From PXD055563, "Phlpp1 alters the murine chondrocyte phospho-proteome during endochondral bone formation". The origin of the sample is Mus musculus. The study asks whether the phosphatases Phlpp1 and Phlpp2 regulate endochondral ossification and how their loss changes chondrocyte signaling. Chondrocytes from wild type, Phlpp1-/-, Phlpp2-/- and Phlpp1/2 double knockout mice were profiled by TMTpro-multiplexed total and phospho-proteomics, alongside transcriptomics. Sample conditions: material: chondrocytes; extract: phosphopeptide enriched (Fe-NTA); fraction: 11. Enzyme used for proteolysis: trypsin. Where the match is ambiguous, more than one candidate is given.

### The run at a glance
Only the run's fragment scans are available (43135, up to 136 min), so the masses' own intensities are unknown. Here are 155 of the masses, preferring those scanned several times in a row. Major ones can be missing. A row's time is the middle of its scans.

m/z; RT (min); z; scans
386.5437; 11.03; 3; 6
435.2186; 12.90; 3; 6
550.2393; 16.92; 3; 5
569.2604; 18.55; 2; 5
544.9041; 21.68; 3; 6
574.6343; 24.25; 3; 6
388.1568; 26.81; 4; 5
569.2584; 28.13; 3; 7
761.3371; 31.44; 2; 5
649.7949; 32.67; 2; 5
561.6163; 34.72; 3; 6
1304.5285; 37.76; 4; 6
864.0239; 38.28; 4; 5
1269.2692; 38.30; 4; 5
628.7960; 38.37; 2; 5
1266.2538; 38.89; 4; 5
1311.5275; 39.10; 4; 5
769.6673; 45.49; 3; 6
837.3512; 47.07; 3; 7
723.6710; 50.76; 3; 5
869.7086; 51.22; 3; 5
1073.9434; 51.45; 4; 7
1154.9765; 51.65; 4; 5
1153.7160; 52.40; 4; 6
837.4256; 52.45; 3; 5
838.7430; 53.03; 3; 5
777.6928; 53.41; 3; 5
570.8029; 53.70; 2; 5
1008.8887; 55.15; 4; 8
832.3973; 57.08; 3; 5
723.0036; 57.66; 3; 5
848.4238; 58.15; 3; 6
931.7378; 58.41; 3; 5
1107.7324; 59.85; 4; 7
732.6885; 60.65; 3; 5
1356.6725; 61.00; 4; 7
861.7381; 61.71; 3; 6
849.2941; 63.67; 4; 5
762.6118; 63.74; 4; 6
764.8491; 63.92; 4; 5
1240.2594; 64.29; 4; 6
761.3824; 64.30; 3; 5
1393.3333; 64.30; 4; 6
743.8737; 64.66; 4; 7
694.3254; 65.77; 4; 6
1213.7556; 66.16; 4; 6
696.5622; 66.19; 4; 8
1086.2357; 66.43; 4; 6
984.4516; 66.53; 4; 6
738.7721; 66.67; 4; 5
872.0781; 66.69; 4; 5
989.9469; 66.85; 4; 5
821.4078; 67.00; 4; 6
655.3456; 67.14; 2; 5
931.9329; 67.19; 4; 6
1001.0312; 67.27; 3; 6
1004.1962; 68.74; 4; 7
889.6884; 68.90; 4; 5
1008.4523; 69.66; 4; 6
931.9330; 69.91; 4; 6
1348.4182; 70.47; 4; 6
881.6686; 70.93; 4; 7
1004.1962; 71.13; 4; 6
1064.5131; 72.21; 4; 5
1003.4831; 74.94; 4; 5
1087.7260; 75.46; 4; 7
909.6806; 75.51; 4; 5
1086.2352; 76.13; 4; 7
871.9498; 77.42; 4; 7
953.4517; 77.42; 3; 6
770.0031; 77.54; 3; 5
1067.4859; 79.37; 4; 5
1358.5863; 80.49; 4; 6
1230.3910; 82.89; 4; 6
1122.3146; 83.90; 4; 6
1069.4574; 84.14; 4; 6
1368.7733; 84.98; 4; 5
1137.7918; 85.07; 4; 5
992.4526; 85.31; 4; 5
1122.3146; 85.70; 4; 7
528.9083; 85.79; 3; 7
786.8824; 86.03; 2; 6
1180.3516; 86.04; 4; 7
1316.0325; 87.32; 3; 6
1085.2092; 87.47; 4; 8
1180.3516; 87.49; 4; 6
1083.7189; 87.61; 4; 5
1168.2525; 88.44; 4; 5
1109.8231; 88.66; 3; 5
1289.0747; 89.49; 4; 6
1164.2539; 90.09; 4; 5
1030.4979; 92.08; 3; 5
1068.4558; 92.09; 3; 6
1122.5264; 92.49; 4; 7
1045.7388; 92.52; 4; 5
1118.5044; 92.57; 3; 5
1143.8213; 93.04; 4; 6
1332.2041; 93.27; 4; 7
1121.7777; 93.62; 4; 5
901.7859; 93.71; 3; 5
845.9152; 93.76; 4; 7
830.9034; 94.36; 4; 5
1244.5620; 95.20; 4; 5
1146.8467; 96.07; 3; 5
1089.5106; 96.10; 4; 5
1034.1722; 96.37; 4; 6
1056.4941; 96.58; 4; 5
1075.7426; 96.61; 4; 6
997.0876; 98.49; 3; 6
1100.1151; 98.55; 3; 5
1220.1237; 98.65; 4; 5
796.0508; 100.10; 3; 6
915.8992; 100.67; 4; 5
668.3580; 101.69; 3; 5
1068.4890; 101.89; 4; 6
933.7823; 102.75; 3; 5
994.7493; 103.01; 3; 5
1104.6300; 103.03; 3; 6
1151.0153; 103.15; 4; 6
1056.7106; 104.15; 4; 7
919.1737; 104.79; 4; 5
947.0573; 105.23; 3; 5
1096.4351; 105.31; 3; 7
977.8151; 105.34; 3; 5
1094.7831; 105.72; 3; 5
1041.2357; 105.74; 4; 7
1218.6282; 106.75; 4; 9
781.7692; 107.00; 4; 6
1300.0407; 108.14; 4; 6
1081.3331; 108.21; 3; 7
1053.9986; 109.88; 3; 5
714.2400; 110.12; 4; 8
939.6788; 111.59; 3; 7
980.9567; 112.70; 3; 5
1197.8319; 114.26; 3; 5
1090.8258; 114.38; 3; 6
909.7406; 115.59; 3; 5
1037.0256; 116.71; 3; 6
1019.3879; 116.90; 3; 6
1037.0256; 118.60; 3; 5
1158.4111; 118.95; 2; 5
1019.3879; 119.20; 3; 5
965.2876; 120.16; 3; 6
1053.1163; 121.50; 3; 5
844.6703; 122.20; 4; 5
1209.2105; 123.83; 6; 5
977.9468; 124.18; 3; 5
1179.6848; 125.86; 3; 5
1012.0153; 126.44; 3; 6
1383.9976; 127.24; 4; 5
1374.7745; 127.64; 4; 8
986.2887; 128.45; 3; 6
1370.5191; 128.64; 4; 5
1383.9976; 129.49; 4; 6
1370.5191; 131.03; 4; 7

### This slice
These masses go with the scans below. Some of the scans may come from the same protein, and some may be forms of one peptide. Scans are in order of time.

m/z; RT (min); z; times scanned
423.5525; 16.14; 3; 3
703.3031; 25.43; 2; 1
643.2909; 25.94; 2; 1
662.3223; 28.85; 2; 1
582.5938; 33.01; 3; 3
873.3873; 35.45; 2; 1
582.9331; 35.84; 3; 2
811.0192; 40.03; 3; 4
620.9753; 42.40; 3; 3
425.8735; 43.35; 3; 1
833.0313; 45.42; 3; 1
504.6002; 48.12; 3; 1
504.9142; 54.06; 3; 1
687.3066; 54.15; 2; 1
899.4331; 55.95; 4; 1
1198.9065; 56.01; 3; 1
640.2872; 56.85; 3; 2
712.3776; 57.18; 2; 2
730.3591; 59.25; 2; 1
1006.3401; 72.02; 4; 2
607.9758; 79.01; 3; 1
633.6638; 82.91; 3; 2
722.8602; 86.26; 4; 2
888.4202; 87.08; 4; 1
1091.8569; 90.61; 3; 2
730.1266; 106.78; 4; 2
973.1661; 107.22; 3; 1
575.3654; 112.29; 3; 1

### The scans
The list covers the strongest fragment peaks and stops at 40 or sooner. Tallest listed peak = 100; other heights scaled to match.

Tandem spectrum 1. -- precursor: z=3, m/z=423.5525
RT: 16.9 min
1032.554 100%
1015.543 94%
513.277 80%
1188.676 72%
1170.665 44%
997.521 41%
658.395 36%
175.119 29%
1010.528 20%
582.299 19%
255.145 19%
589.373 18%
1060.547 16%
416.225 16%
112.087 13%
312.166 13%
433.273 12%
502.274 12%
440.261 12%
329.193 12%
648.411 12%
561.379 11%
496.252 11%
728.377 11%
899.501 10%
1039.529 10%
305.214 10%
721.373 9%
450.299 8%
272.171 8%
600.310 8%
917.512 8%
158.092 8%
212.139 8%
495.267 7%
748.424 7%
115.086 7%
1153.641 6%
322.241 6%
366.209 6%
Putative IDs: {"(tmtpro)-QRS(ph)PSGPR": 0.99}
Fragment assignments:
mz,ion
112.087,imm. R-NH3
158.092,y1-NH3
175.119,y1
255.145,y2-NH3
272.171,y2
305.214,intact tag
312.166,y3-NH3
329.193,y3
416.225,y4
433.273,b1
495.267,y5-H2O
496.252,y5-NH3
513.277,y5
561.379,a2
582.299,y6-H3PO4
589.373,b2
658.395,b3-H3PO4
728.377,a3
899.501,b6-H3PO4

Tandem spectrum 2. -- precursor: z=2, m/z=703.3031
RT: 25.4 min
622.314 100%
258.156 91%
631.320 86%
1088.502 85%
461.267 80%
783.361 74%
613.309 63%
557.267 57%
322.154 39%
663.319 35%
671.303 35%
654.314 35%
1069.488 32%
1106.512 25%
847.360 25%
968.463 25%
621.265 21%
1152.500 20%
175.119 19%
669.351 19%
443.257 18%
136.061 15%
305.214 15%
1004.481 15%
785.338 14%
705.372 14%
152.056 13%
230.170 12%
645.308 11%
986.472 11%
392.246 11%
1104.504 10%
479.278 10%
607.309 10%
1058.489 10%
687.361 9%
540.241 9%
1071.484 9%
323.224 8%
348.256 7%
Putative IDs: {"(tmtpro)-SS(ph)PEPSDM(ox)R": 0.98}
Fragment assignments:
mz,ion
175.119,y1
258.156,y2-CH4SO
305.214,intact tag
322.154,y2
392.246,b1
461.267,b2-H3PO4
557.267,y5-CH4SO
621.265,y5
654.314,prec-H3PO4++
671.303,prec-CH4SO++
687.361,b4-H3PO4
783.361,y7-CH4SO
785.338,b4
847.360,y7
986.472,b7-H3PO4

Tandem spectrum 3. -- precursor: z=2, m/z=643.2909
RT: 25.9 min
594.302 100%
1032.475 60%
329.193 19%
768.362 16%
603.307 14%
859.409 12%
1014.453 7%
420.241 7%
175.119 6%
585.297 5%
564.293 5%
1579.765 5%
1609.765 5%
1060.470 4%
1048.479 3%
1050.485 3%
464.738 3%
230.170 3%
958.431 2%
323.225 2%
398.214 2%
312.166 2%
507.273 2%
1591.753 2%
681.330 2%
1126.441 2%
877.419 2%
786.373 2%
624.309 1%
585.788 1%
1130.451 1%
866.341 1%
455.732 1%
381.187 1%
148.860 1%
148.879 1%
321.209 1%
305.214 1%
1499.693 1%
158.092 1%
Putative IDs: {"(tmtpro)-DSGPES(ph)PGR": 0.99}
Fragment assignments:
mz,ion
158.092,y1-NH3
175.119,y1
305.214,intact tag
312.166,y3-NH3
329.193,y3
398.214,y4-H3PO4
420.241,b1
507.273,b2
564.293,b3
594.302,prec-H3PO4++
624.309,y6-H3PO4
681.330,y7-H3PO4
768.362,y8-H3PO4
859.409,b6-H3PO4
866.341,y8

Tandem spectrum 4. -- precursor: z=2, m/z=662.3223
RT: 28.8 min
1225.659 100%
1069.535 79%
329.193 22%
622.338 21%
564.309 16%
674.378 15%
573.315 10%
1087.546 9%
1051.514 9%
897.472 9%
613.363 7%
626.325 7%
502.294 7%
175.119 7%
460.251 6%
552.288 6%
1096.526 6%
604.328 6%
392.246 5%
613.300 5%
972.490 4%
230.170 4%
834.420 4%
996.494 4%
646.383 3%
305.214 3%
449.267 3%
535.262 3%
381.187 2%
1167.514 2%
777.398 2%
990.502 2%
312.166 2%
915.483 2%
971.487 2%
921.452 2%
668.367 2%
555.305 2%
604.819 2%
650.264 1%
Putative IDs: {"(tmtpro)-SGPQPGS(ph)PGR": 0.99}
Fragment assignments:
mz,ion
175.119,y1
305.214,intact tag
312.166,y3-NH3
329.193,y3
392.246,b1
449.267,b2
552.288,y6-H3PO4
646.383,a4
650.264,y6
674.378,b4
777.398,y8-H3PO4
834.420,y9-H3PO4
897.472,b7-H3PO4

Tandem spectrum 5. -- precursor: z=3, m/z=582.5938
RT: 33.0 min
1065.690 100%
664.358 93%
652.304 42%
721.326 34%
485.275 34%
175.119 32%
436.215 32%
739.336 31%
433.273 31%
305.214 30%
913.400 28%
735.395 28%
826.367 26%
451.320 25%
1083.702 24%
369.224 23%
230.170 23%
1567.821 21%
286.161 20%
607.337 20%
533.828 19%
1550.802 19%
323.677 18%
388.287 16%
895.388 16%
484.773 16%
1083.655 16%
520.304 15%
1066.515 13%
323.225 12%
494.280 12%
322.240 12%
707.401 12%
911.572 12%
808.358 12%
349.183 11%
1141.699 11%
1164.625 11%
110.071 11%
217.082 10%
Putative IDs: {"(tmtpro)-QSSGASSSS(ph)FSSSR": 0.85, "(tmtpro)-QSSGASSSSFS(ph)SSR": 0.10, "(tmtpro)-QSSGASSS(ph)SFSSSR": 0.05}
Same sequence; the site is what is uncertain.
Fragment assignments, assuming the first:
mz,ion
175.119,y1
305.214,intact tag
349.183,y3
433.273,b1
436.215,y4
520.304,b2
607.337,b3
652.304,y6-H3PO4
664.358,b4
707.401,a5
735.395,b5
739.336,y7-H3PO4
826.367,y8-H3PO4
913.400,y9-H3PO4

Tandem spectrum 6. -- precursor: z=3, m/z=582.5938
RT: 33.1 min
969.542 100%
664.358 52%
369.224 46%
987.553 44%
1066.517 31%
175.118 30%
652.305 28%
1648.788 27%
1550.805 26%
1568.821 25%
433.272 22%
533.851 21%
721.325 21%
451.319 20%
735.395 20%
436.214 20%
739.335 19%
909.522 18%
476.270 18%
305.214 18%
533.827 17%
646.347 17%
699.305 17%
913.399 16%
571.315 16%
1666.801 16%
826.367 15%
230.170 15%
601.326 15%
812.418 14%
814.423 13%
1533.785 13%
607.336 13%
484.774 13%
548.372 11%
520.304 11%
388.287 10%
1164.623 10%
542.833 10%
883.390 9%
Same precursor as scan 5 and at about the same time. Recurring here: that scan's b1, b2, b3, b4, b5, y1 and y4.
Putative IDs: {"(tmtpro)-QSSGASSSS(ph)FSSSR": 0.70, "(tmtpro)-QSSGASSS(ph)SFSSSR": 0.10, "(tmtpro)-QSSGASSSSFS(ph)SSR": 0.05, "(tmtpro)-QSSGASSSSFSSS(ph)R": 0.05}
Same sequence; the site is what is uncertain.
Fragment assignments, assuming the first:
mz,ion
175.118,y1
305.214,intact tag
433.272,b1
436.214,y4
520.304,b2
607.336,b3
646.347,b4-H2O
652.305,y6-H3PO4
664.358,b4
735.395,b5
739.335,y7-H3PO4
826.367,y8-H3PO4
913.399,y9-H3PO4

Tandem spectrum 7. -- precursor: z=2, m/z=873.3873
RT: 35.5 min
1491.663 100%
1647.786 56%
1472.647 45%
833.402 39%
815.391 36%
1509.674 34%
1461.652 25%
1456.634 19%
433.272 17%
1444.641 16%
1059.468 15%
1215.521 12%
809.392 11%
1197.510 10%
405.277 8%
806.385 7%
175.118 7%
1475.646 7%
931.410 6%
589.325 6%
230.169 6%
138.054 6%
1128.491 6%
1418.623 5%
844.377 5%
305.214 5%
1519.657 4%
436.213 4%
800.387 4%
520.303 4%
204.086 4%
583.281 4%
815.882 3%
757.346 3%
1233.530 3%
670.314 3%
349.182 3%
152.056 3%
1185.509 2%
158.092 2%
Same neutral mass as scan 5, at another charge, but 2 min later. A modification may sit on another residue here, which would move the fragments between the two sites. The peaks in common include that scan's b1, b2, y1, y3 and y4.
Putative IDs: {"(tmtpro)-QSS(ph)GASSSSFSSSR": 0.98}
Fragment assignments:
mz,ion
158.092,y1-NH3
175.118,y1
305.214,intact tag
349.182,y3
405.277,a1
433.272,b1
436.213,y4
520.303,b2
583.281,y5
589.325,b3-H3PO4
670.314,y6
757.346,y7
844.377,y8
931.410,y9
1059.468,y11
1128.491,y12-H3PO4
1215.521,y13-H3PO4

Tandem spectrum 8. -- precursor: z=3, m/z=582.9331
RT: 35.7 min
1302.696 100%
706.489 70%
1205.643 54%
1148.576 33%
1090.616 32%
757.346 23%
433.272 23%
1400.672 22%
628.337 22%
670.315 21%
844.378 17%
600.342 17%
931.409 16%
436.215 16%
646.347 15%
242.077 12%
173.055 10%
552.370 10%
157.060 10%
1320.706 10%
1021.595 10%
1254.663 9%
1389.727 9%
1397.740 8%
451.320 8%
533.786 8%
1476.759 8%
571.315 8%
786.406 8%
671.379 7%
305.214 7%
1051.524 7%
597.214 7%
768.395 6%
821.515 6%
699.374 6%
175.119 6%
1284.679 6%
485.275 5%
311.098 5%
Putative IDs: {"(tmtpro)-QS(ph)SGASSSSFSSSR as its M+1 isotope": 0.50, "(tmtpro)-QSS(ph)GASSSSFSSSR as its M+1 isotope": 0.40}
Same sequence; the site is what is uncertain.
Fragment assignments, assuming the first:
mz,ion
175.119,y1
305.214,intact tag
433.272,b1
436.215,y4
646.347,b4-H3PO4
670.315,y6
757.346,y7
844.378,y8
931.409,y9

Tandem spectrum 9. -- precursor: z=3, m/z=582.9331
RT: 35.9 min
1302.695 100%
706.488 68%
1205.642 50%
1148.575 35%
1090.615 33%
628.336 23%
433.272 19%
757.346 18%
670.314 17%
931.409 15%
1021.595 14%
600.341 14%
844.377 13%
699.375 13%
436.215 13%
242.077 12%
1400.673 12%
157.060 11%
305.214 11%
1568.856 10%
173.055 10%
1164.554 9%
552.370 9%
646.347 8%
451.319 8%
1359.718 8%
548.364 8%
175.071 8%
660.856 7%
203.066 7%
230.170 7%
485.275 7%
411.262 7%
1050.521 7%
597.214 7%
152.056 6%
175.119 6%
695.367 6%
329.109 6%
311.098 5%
Putative IDs: {"(tmtpro)-QS(ph)SGASSSSFSSSR as its M+1 isotope": 0.50, "(tmtpro)-QSS(ph)GASSSSFSSSR as its M+1 isotope": 0.40}
Same sequence; the site is what is uncertain.
Fragment assignments, assuming the first:
mz,ion
175.119,y1
305.214,intact tag
433.272,b1
436.215,y4
646.347,b4-H3PO4
670.314,y6
757.346,y7
844.377,y8
931.409,y9

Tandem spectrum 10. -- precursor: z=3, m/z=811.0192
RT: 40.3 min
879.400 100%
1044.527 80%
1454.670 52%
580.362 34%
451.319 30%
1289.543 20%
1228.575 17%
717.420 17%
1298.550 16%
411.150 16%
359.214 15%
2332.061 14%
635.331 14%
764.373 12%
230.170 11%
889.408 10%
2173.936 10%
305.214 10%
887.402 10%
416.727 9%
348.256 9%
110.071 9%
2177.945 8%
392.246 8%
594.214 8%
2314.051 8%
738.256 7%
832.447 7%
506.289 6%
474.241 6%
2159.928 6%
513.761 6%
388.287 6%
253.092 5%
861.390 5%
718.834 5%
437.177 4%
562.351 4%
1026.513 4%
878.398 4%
Putative IDs: {"(tmtpro)-SNEEDPES(ph)DPDDHEK(tmtpro)": 0.99}
Fragment assignments:
mz,ion
110.071,imm. H
253.092,int(DH)
305.214,intact tag
359.214,y3++
392.246,b1
416.727,y4++
451.319,y1
474.241,y5++
506.289,b2
513.761,y6-H2O++
562.351,y2-H2O
580.362,y2
594.214,int(PDDHE)
635.331,b3
717.420,y3
764.373,b4
832.447,y4
861.390,b5-H2O
879.400,b5
1026.513,y6-H2O
1044.527,y6
1228.575,y8-H3PO4
1289.543,b9-H3PO4
1454.670,y10-H3PO4

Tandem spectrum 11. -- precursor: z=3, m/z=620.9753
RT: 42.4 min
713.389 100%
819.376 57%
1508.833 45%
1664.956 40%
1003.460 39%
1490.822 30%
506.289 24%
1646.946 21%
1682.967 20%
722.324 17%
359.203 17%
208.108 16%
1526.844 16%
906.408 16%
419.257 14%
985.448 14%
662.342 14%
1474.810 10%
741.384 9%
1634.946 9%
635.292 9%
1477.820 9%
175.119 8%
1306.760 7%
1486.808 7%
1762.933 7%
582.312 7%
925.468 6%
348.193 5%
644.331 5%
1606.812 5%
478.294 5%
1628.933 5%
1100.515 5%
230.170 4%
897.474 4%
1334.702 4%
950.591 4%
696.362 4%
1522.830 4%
Putative IDs: {"(tmtpro)-K(tmtpro)SGSISS(ph)S(ph)PSR": 0.15, "(tmtpro)-K(tmtpro)SGSIS(ph)SS(ph)PSR": 0.10, "(tmtpro)-K(tmtpro)SGS(ph)ISSS(ph)PSR": 0.10, "(tmtpro)-K(tmtpro)S(ph)GSISSS(ph)PSR": 0.05}
Same sequence; the site is what is uncertain.
Fragment assignments, assuming the first:
mz,ion
175.119,y1
359.203,y3
950.591,b4-H2O

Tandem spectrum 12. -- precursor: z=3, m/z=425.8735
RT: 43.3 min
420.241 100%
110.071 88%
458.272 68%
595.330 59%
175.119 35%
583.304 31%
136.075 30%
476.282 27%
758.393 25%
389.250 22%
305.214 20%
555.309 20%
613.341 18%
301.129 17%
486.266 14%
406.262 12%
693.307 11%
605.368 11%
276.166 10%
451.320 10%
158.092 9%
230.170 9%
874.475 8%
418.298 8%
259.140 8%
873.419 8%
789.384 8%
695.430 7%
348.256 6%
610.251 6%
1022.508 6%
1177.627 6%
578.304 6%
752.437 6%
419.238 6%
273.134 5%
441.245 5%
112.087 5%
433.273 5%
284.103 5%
Putative IDs: {"(tmtpro)-DYHS(ph)LTR": 0.99}
Fragment assignments:
mz,ion
110.071,imm. H
112.087,imm. R-NH3
136.075,imm. Y
158.092,y1-NH3
175.119,y1
259.140,y2-NH3
273.134,int(YH-CO)
276.166,y2
301.129,int(YH)
305.214,intact tag
389.250,y3
420.241,b1
458.272,y4-H3PO4
555.309,a2
583.304,b2
595.330,y5-H3PO4
693.307,y5
758.393,y6-H3PO4
789.384,b4-H3PO4

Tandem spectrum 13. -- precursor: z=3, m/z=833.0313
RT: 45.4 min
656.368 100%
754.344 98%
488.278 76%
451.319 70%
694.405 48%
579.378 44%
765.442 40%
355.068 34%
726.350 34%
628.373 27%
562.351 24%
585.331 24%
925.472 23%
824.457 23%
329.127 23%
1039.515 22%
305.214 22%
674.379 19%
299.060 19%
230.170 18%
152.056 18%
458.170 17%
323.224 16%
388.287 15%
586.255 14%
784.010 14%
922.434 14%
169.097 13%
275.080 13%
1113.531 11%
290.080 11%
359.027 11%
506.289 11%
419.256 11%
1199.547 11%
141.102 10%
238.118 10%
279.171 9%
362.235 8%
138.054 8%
Putative IDs: {"(tmtpro)-GGS(ph)PAPAC(cam)ESC(cam)NC(cam)ADQK(tmtpro)": 0.99}
Fragment assignments:
mz,ion
141.102,int(PA-CO)
169.097,int(PA)
275.080,int(C(cam)N)
290.080,int(C(cam)E)
305.214,intact tag
329.127,int(PAC(cam))
362.235,b1
419.256,b2
451.319,y1
458.170,int(PAC(cam)E)
488.278,b3-H3PO4
562.351,y2-NH3
579.378,y2
585.331,b4-H3PO4
586.255,b3
656.368,b5-H3PO4
694.405,y3
726.350,a5
754.344,b5
765.442,y4
824.457,b7-H3PO4
922.434,b7
925.472,y5
1039.515,y6
1113.531,b9-H3PO4
1199.547,y7

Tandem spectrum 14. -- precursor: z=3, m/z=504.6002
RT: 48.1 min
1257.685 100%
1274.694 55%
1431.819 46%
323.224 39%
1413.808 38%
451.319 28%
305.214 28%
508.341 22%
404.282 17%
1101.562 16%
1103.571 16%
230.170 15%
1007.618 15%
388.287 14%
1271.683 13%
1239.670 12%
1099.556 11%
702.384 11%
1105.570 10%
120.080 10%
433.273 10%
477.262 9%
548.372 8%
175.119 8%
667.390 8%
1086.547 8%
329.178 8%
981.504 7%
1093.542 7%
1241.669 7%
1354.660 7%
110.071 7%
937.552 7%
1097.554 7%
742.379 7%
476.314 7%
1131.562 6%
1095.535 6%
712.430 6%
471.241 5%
Putative IDs: {"(tmtpro)-GDRS(ph)GFGK(tmtpro)": 0.90}
Fragment assignments:
mz,ion
120.080,imm. F
305.214,intact tag
451.319,y1
477.262,b2
508.341,y2
702.384,b4-H3PO4
712.430,y4
937.552,y6-H3PO4

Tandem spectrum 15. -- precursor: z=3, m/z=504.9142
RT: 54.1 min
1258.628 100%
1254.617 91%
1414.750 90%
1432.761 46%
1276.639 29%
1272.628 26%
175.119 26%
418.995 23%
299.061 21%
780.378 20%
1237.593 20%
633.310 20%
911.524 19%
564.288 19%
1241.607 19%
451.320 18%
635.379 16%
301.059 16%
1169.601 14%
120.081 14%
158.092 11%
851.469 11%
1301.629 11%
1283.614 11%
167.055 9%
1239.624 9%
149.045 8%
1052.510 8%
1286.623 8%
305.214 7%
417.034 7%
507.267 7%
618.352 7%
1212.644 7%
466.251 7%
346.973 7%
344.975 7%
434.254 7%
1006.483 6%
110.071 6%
Putative IDs: {"(tmtpro)-SSRFS(ph)GGFGAR": 0.99}
Fragment assignments:
mz,ion
120.081,imm. F
158.092,y1-NH3
175.119,y1
305.214,intact tag
507.267,y5
564.288,y6
618.352,b3-NH3
633.310,y7-H3PO4
635.379,b3
780.378,y8-H3PO4
851.469,b5-H3PO4
1169.601,b9-H3PO4

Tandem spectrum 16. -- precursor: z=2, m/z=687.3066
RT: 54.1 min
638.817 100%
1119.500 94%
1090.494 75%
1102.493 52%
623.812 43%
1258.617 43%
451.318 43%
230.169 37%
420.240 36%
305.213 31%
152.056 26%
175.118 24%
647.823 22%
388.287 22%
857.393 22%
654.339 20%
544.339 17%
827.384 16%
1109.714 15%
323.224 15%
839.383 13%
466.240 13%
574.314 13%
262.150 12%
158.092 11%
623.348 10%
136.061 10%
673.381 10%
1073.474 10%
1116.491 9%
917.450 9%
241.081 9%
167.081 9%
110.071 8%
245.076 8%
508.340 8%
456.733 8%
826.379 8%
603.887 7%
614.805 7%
Putative IDs: {"(tmtpro)-DAYSS(ph)FGSR": 0.65, "(tmtpro)-DAYS(ph)SFGSR": 0.25}
Same sequence; the site is what is uncertain.
Fragment assignments, assuming the first:
mz,ion
158.092,y1-NH3
175.118,y1
262.150,y2
305.213,intact tag
420.240,b1
466.240,y4
654.339,b3

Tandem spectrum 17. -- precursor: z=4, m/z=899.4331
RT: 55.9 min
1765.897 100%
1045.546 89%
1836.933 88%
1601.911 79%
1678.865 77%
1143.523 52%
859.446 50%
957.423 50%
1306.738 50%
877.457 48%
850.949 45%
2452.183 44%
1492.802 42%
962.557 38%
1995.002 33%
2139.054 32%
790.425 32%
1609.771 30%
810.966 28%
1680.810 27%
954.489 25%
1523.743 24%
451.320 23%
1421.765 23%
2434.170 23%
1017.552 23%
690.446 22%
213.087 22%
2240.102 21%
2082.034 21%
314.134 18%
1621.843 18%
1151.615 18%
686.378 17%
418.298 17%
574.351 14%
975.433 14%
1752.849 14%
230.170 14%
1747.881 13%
Putative IDs: {"(tmtpro)-LSS(ph)SESPAPDTGSSAASGEADTSRPGTQQK(tmtpro)": 0.35, "(tmtpro)-LS(ph)SSESPAPDTGSSAASGEADTSRPGTQQK(tmtpro)": 0.35, "(tmtpro)-LSSS(ph)ESPAPDTGSSAASGEADTSRPGTQQK(tmtpro)": 0.25}
Same sequence; the site is what is uncertain.
Fragment assignments, assuming the first:
mz,ion
213.087,int(PD)
314.134,int(ESP)
418.298,b1
451.320,y1
574.351,b3-H3PO4
790.425,b5-H3PO4
877.457,b6-H3PO4
954.489,y16++
957.423,b6-H2O
962.557,y6
975.433,b6
1045.546,b8-H3PO4
1143.523,b8
1306.738,y9
1421.765,y10
1492.802,y11
1621.843,y12
1678.865,y13
1747.881,y14-H2O
1765.897,y14
1836.933,y15
1995.002,y17
2082.034,y18
2139.054,y19
2240.102,y20
2434.170,y22-H2O
2452.183,y22

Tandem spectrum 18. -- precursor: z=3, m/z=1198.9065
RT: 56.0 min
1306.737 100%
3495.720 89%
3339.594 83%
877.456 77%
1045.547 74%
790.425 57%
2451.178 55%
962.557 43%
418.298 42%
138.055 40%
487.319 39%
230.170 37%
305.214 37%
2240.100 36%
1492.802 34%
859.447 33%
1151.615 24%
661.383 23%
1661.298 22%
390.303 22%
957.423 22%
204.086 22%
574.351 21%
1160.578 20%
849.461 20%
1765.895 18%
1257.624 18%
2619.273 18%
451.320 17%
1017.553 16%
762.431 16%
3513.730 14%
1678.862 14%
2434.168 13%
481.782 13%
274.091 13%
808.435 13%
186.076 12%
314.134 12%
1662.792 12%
Putative IDs: {"(tmtpro)-LSSSES(ph)PAPDTGSSAASGEADTSRPGTQQK(tmtpro)": 0.60, "(tmtpro)-LS(ph)SSESPAPDTGSSAASGEADTSRPGTQQK(tmtpro)": 0.15, "(tmtpro)-LSSS(ph)ESPAPDTGSSAASGEADTSRPGTQQK(tmtpro)": 0.10}
Same sequence; the site is what is uncertain.
Fragment assignments, assuming the first:
mz,ion
305.214,intact tag
314.134,int(PDT)
390.303,a1
418.298,b1
451.320,y1
481.782,y6++
487.319,b2-H2O
574.351,b3-H2O
661.383,b4-H2O
790.425,b5-H2O
808.435,b5
877.456,b6-H3PO4
957.423,b6-H2O
962.557,y6
1045.547,b8-H3PO4
1257.624,b10-H3PO4
1306.737,y9
1492.802,y11
1678.862,y13
1765.895,y14
2240.100,y20
2434.168,y22-H2O

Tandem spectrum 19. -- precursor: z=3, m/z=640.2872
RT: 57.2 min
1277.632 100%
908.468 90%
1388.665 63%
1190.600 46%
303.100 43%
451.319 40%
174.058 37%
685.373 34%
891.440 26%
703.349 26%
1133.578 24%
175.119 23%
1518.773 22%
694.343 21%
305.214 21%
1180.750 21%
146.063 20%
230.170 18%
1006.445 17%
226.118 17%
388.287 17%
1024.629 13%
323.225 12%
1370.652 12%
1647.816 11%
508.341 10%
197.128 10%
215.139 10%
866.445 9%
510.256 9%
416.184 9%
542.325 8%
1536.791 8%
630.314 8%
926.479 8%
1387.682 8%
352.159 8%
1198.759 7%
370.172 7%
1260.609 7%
Putative IDs: {"(ac)-MEIQSGPQPGS(ph)PGRAER": 0.99}
Fragment assignments:
mz,ion
146.063,a1
174.058,b1
175.119,y1
226.118,int(PQ)
303.100,b2
370.172,int(QSGP)
416.184,b3
685.373,y6
703.349,y14-H3PO4++
908.468,y9-H3PO4
1006.445,y9
1133.578,y11-H3PO4
1190.600,y12-H3PO4
1277.632,y13-H3PO4
1518.773,y15-H3PO4
1647.816,y16-H3PO4

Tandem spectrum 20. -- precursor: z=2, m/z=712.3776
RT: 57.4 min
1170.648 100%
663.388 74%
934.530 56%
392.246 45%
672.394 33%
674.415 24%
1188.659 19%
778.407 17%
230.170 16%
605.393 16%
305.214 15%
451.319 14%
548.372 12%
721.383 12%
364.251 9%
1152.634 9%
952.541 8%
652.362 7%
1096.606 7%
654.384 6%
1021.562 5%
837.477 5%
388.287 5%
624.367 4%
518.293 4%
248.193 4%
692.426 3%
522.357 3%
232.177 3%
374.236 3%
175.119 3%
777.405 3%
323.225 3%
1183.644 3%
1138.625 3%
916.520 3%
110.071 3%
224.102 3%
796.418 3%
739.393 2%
Putative IDs: {"(tmtpro)-SPYS(ph)GPK(tmtpro)": 0.99}
Fragment assignments:
mz,ion
305.214,intact tag
364.251,a1
392.246,b1
451.319,y1
548.372,y2
605.393,y3
624.367,a3
652.362,b3
663.388,prec-H3PO4++
674.415,y4-H3PO4
721.383,b4-H3PO4
778.407,b5-H3PO4
837.477,y5-H3PO4
934.530,y6-H3PO4

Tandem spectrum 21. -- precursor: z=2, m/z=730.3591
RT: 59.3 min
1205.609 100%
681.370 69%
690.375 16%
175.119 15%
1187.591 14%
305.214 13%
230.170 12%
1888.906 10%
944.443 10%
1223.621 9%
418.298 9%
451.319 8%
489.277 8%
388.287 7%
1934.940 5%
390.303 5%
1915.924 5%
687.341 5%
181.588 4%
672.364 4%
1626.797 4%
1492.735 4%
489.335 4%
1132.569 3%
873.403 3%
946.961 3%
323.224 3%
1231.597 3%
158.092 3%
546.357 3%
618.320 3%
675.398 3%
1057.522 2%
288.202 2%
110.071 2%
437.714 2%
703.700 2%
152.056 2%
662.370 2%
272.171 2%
Putative IDs: {"(tmtpro)-LAGES(ph)ESNLR": 0.99}
Fragment assignments:
mz,ion
158.092,y1-NH3
175.119,y1
288.202,y2
305.214,intact tag
390.303,a1
418.298,b1
489.277,y4
489.335,b2
546.357,b3
618.320,y5
675.398,b4
681.370,prec-H3PO4++
687.341,y6-H3PO4
873.403,y8-H3PO4
944.443,y9-H3PO4

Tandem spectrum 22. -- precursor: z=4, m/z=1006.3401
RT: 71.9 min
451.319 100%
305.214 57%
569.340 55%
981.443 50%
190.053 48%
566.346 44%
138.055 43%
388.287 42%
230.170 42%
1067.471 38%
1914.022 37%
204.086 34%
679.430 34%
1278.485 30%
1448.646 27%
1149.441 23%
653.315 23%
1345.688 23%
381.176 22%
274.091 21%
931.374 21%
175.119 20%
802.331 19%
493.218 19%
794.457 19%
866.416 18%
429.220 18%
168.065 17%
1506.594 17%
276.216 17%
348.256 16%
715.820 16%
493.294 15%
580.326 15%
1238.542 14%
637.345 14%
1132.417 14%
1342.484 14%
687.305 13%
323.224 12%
Putative IDs: unassigned

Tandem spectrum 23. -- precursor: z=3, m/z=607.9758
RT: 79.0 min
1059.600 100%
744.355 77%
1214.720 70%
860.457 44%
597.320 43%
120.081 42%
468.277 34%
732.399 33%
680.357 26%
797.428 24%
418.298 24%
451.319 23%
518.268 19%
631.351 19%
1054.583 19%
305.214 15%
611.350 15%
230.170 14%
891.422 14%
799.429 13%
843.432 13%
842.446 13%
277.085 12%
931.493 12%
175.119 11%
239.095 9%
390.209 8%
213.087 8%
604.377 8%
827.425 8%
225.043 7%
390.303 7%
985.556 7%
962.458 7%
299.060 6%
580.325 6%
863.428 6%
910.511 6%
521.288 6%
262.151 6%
Putative IDs: {"(tmtpro)-YEM(ox)FAQTLQQSR": 0.99}
Fragment assignments:
mz,ion
120.081,imm. F
175.119,y1
262.151,y2
277.085,int(EM(ox))
305.214,intact tag
390.209,y3
468.277,b1
518.268,y4
597.320,b2
631.351,y5
680.357,b3-CH4SO
732.399,y6
744.355,b3
827.425,b4-CH4SO
842.446,y7-H2O
843.432,y7-NH3
860.457,y7
863.428,a4
891.422,b4
931.493,y8
962.458,b5

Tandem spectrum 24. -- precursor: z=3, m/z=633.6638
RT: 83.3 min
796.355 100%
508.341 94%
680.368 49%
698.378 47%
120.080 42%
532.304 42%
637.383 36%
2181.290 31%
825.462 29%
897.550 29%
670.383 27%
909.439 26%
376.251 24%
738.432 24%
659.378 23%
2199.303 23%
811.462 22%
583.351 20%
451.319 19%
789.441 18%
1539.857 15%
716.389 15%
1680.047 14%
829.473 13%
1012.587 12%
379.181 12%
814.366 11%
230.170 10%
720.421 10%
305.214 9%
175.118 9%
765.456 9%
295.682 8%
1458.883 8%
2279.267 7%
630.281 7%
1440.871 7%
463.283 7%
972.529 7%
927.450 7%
Putative IDs: {"(tmtpro)-ASS(ph)PSLFSTEGK(tmtpro)": 0.90}
Fragment assignments:
mz,ion
120.080,imm. F
305.214,intact tag
376.251,b1
451.319,y1
463.283,b2
508.341,y2
532.304,b3-H3PO4
630.281,b3
637.383,y3
716.389,b5-H3PO4
720.421,y4-H2O
738.432,y4
796.355,b5-H2O
814.366,b5
825.462,y5
829.473,b6-H3PO4
909.439,b6-H2O
927.450,b6
972.529,y6

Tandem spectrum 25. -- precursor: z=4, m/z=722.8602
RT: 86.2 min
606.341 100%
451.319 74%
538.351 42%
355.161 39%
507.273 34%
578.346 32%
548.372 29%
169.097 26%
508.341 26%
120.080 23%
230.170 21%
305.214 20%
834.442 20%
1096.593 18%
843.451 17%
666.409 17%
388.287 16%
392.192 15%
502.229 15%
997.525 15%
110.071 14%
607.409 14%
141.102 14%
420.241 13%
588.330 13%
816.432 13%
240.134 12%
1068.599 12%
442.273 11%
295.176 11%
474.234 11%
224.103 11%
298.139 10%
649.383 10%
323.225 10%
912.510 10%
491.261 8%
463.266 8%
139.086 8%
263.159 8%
Putative IDs: {"(tmtpro)-DSVPAS(ph)PGVPAADFPAETEQSK(tmtpro)": 0.90}
Fragment assignments:
mz,ion
120.080,imm. F
141.102,int(PA-CO)
169.097,int(PA)
240.134,int(PAA)
298.139,int(PAE)
305.214,intact tag
355.161,int(PAAD)
420.241,b1
451.319,y1
502.229,int(PAADF)
507.273,b2
538.351,y2
578.346,a3
588.330,b3-H2O
606.341,b3
649.383,y3-NH3
666.409,y3
843.451,b6-H3PO4
997.525,b8-H3PO4

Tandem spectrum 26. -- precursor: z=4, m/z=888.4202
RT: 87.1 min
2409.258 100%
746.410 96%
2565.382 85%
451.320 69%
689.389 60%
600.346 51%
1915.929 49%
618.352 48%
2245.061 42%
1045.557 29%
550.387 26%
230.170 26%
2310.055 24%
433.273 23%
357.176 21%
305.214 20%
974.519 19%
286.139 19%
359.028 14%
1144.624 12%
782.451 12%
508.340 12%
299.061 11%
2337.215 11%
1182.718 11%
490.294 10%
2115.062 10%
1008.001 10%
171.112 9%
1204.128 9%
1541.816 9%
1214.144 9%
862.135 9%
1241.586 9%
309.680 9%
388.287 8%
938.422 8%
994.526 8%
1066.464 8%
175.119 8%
Putative IDs: {"(tmtpro)-QGQAGLDAVPTQAATHDNEWEM(ox)LS(ph)PQLSR": 0.90}
Fragment assignments:
mz,ion
175.119,y1
286.139,int(GLD)
305.214,intact tag
357.176,int(AGLD)
433.273,b1
490.294,b2
600.346,y5
618.352,b3
689.389,b4
746.410,b5
782.451,y7-H3PO4
974.519,b7
1045.557,b8
1144.624,b9
1541.816,b13

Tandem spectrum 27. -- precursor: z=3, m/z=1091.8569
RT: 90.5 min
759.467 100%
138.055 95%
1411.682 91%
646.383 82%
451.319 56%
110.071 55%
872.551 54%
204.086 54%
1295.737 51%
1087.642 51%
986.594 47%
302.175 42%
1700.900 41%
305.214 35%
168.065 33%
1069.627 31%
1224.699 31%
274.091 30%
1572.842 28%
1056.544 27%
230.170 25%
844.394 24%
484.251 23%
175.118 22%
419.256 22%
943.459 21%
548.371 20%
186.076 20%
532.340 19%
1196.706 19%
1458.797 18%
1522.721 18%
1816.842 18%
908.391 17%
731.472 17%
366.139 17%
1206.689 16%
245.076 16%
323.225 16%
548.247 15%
Putative IDs: {"(tmtpro)-NLNIINTHAYNQPEELVYS(ph)QPEM(ox)R": 0.95}
Fragment assignments:
mz,ion
110.071,imm. H
175.118,y1
305.214,intact tag
419.256,b1
484.251,y4-CH4SO
532.340,b2
548.247,y4
646.383,b3
731.472,a4
759.467,b4
872.551,b5
908.391,y14++
986.594,b6
1069.627,b7-H2O
1087.642,b7
1196.706,a8
1206.689,b8-H2O
1224.699,b8
1295.737,b9
1458.797,b10
1572.842,b11
1700.900,b12

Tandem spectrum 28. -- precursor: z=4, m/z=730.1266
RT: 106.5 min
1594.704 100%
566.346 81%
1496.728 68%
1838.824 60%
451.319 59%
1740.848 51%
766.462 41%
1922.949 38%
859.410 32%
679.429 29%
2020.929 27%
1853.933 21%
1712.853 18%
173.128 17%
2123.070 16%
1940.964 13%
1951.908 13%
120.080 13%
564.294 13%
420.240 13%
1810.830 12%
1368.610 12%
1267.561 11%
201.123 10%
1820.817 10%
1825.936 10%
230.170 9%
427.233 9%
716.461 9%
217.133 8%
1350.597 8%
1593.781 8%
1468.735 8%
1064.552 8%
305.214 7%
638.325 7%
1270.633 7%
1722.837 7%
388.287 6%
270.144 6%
Putative IDs: {"(tmtpro)-DSGPES(ph)PGRTPEPFLSLSLDK(tmtpro)": 0.98}
Fragment assignments:
mz,ion
120.080,imm. F
173.128,int(LS-CO)
201.123,int(LS)
305.214,intact tag
420.240,b1
451.319,y1
564.294,b3
566.346,y2
638.325,int(PGRTPE)
679.429,y3
766.462,y4
859.410,b6-H3PO4
1064.552,y16++
1267.561,b9
1270.633,b10-H3PO4
1350.597,b10-H2O
1368.610,b10
1496.728,b12-H3PO4
1593.781,b13-H3PO4
1594.704,b12
1740.848,b14-H3PO4
1810.830,a14
1820.817,b14-H2O
1838.824,b14
1853.933,b15-H3PO4
1940.964,b16-H3PO4
1951.908,b15
2020.929,b16-H2O

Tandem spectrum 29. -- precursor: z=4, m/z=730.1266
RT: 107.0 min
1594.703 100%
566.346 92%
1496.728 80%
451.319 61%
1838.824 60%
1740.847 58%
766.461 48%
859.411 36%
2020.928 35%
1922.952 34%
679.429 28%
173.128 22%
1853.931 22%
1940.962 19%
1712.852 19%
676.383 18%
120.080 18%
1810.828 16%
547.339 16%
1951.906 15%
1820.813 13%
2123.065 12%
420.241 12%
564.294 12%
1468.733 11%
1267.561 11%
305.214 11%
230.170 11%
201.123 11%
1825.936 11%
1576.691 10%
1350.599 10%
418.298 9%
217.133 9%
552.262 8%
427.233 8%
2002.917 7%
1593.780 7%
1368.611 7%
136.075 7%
The same precursor as scan 28. Shared peaks include scan 28's b10, b12, b14, b15, y1, y2, y3 and y4.
Putative IDs: {"(tmtpro)-DSGPES(ph)PGRTPEPFLSLSLDK(tmtpro)": 0.98}
Fragment assignments:
mz,ion
120.080,imm. F
173.128,int(LS-CO)
201.123,int(LS)
305.214,intact tag
420.241,b1
451.319,y1
564.294,b3
566.346,y2
679.429,y3
766.461,y4
859.411,b6-H3PO4
1267.561,b9
1350.599,b10-H2O
1368.611,b10
1496.728,b12-H3PO4
1576.691,b12-H2O
1593.780,b13-H3PO4
1594.703,b12
1740.847,b14-H3PO4
1810.828,a14
1820.813,b14-H2O
1838.824,b14
1853.931,b15-H3PO4
1940.962,b16-H3PO4
1951.906,b15
2020.928,b16-H2O

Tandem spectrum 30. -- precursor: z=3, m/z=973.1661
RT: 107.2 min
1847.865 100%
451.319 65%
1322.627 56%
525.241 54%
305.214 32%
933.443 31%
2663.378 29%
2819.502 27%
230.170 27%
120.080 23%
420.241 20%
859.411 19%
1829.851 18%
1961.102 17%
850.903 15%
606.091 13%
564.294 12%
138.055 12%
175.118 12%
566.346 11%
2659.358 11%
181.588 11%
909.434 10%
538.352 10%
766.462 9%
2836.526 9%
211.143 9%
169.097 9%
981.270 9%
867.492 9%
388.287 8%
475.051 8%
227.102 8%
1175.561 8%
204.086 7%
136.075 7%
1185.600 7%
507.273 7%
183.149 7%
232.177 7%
The same neutral mass as scan 28, in a different charge state. Recurring here: scan 28's b1, b3, y1, y2 and y4.
Putative IDs: {"(tmtpro)-DSGPES(ph)PGRTPEPFLSLSLDK(tmtpro)": 0.85}
Fragment assignments:
mz,ion
120.080,imm. F
305.214,intact tag
420.241,b1
451.319,y1
507.273,b2
564.294,b3
566.346,y2
766.462,y4
859.411,b6-H3PO4
1961.102,y15

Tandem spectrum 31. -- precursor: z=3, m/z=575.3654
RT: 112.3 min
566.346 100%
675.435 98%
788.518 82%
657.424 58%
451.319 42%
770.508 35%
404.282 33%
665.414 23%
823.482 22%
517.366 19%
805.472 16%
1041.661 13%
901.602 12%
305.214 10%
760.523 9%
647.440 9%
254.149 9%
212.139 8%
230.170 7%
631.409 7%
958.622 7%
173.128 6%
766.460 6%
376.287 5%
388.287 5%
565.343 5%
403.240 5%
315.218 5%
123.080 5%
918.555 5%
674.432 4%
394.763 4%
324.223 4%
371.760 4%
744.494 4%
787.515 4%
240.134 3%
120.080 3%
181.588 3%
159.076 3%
Putative IDs: {"(tmtpro)-VIGTLLGTVDK(tmtpro)": 0.99}
Fragment assignments:
mz,ion
159.076,int(GT)
305.214,intact tag
376.287,a1
403.240,y5-H2O++
404.282,b1
451.319,y1
517.366,b2
566.346,y2
647.440,a4
657.424,b4-H2O
665.414,y3
675.435,b4
760.523,a5
766.460,y4
770.508,b5-H2O
788.518,b5
805.472,y5-H2O
823.482,y5
901.602,b6
918.555,y6-H2O
958.622,b7
1041.661,b8-H2O

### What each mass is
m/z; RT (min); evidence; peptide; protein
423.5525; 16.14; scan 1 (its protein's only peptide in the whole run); (tmtpro)-QRS(ph)PSGPR; Pcnt (rests on one peptide)
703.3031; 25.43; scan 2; (tmtpro)-SS(ph)PEPSDM(ox)R; Prune2
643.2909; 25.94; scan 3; (tmtpro)-DSGPES(ph)PGR; Prune2
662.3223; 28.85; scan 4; (tmtpro)-SGPQPGS(ph)PGR; Ttll12
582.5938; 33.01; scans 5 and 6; (tmtpro)-QSSGASSSS(ph)FSSSR (site uncertain); Ddx3x
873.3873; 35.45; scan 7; (tmtpro)-QSS(ph)GASSSSFSSSR; Ddx3x
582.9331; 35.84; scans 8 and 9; (tmtpro)-QS(ph)SGASSSSFSSSR as its M+1 isotope (site uncertain); Ddx3x
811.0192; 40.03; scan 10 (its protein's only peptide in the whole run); (tmtpro)-SNEEDPES(ph)DPDDHEK(tmtpro); Gcfc2 (rests on one peptide)
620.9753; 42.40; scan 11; (tmtpro)-K(tmtpro)SGSISS(ph)S(ph)PSR (only a guess); Lbr, if the peptide is right
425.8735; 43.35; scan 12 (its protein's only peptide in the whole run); (tmtpro)-DYHS(ph)LTR; Itgb4 (rests on one peptide)
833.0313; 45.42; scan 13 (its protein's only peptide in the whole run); (tmtpro)-GGS(ph)PAPAC(cam)ESC(cam)NC(cam)ADQK(tmtpro); Dph1 (rests on one peptide)
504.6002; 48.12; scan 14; (tmtpro)-GDRS(ph)GFGK(tmtpro); Ddx3x
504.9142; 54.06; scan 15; (tmtpro)-SSRFS(ph)GGFGAR; Ddx3x
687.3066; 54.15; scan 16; (tmtpro)-DAYSS(ph)FGSR (site uncertain); Ddx3x (or a close relative)
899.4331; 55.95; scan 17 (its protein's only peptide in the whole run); (tmtpro)-LSS(ph)SESPAPDTGSSAASGEADTSRPGTQQK(tmtpro) (site uncertain); Kif21a (rests on one peptide)
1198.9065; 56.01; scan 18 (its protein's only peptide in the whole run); (tmtpro)-LSSSES(ph)PAPDTGSSAASGEADTSRPGTQQK(tmtpro) (site uncertain); Kif21a (rests on one peptide)
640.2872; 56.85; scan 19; (ac)-MEIQSGPQPGS(ph)PGRAER; Ttll12
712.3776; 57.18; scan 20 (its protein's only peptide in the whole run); (tmtpro)-SPYS(ph)GPK(tmtpro); Rbm39 (rests on one peptide)
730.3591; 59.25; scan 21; (tmtpro)-LAGES(ph)ESNLR; Vcp
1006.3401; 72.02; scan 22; no label; -
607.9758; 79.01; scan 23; (tmtpro)-YEM(ox)FAQTLQQSR; Vcp
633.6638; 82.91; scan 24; (tmtpro)-ASS(ph)PSLFSTEGK(tmtpro); -
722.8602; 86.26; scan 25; (tmtpro)-DSVPAS(ph)PGVPAADFPAETEQSK(tmtpro); Top2a
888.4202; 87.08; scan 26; (tmtpro)-QGQAGLDAVPTQAATHDNEWEM(ox)LS(ph)PQLSR; Prune2
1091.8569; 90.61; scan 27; (tmtpro)-NLNIINTHAYNQPEELVYS(ph)QPEM(ox)R; Ptpn14
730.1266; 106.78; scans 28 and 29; (tmtpro)-DSGPES(ph)PGRTPEPFLSLSLDK(tmtpro); Prune2
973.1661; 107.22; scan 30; (tmtpro)-DSGPES(ph)PGRTPEPFLSLSLDK(tmtpro); Prune2
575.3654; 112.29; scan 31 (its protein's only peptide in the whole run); (tmtpro)-VIGTLLGTVDK(tmtpro); Eif3f (rests on one peptide)

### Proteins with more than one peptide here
- Scans 2, 3, 26, 28, 29 and 30: 4 peptides of Protein prune homolog 2 (Prune2, Q52KR3). These scans cover residues 2170-2178, 2633-2653 and 2687-2715 of its 3084 residues.
- Scans 4 and 19: 2 peptides of Tubulin--tyrosine ligase-like protein 12 (Ttll12, Q3UDE2). These scans cover residues 1-17 of its 639 residues.
- Scans 5, 6, 7, 8, 9, 14, 15 and 16: 4 peptides of ATP-dependent RNA helicase DDX3X (Ddx3x, Q62167). These scans cover residues 67-75, 111-118, 590-600 and 604-617 of its 662 residues. 1 of the peptides could also come from a close relative.
- Scans 21 and 23: 2 peptides of Transitional endoplasmic reticulum ATPase (Vcp, Q01853). These scans cover residues 278-287 and 755-766 of its 806 residues.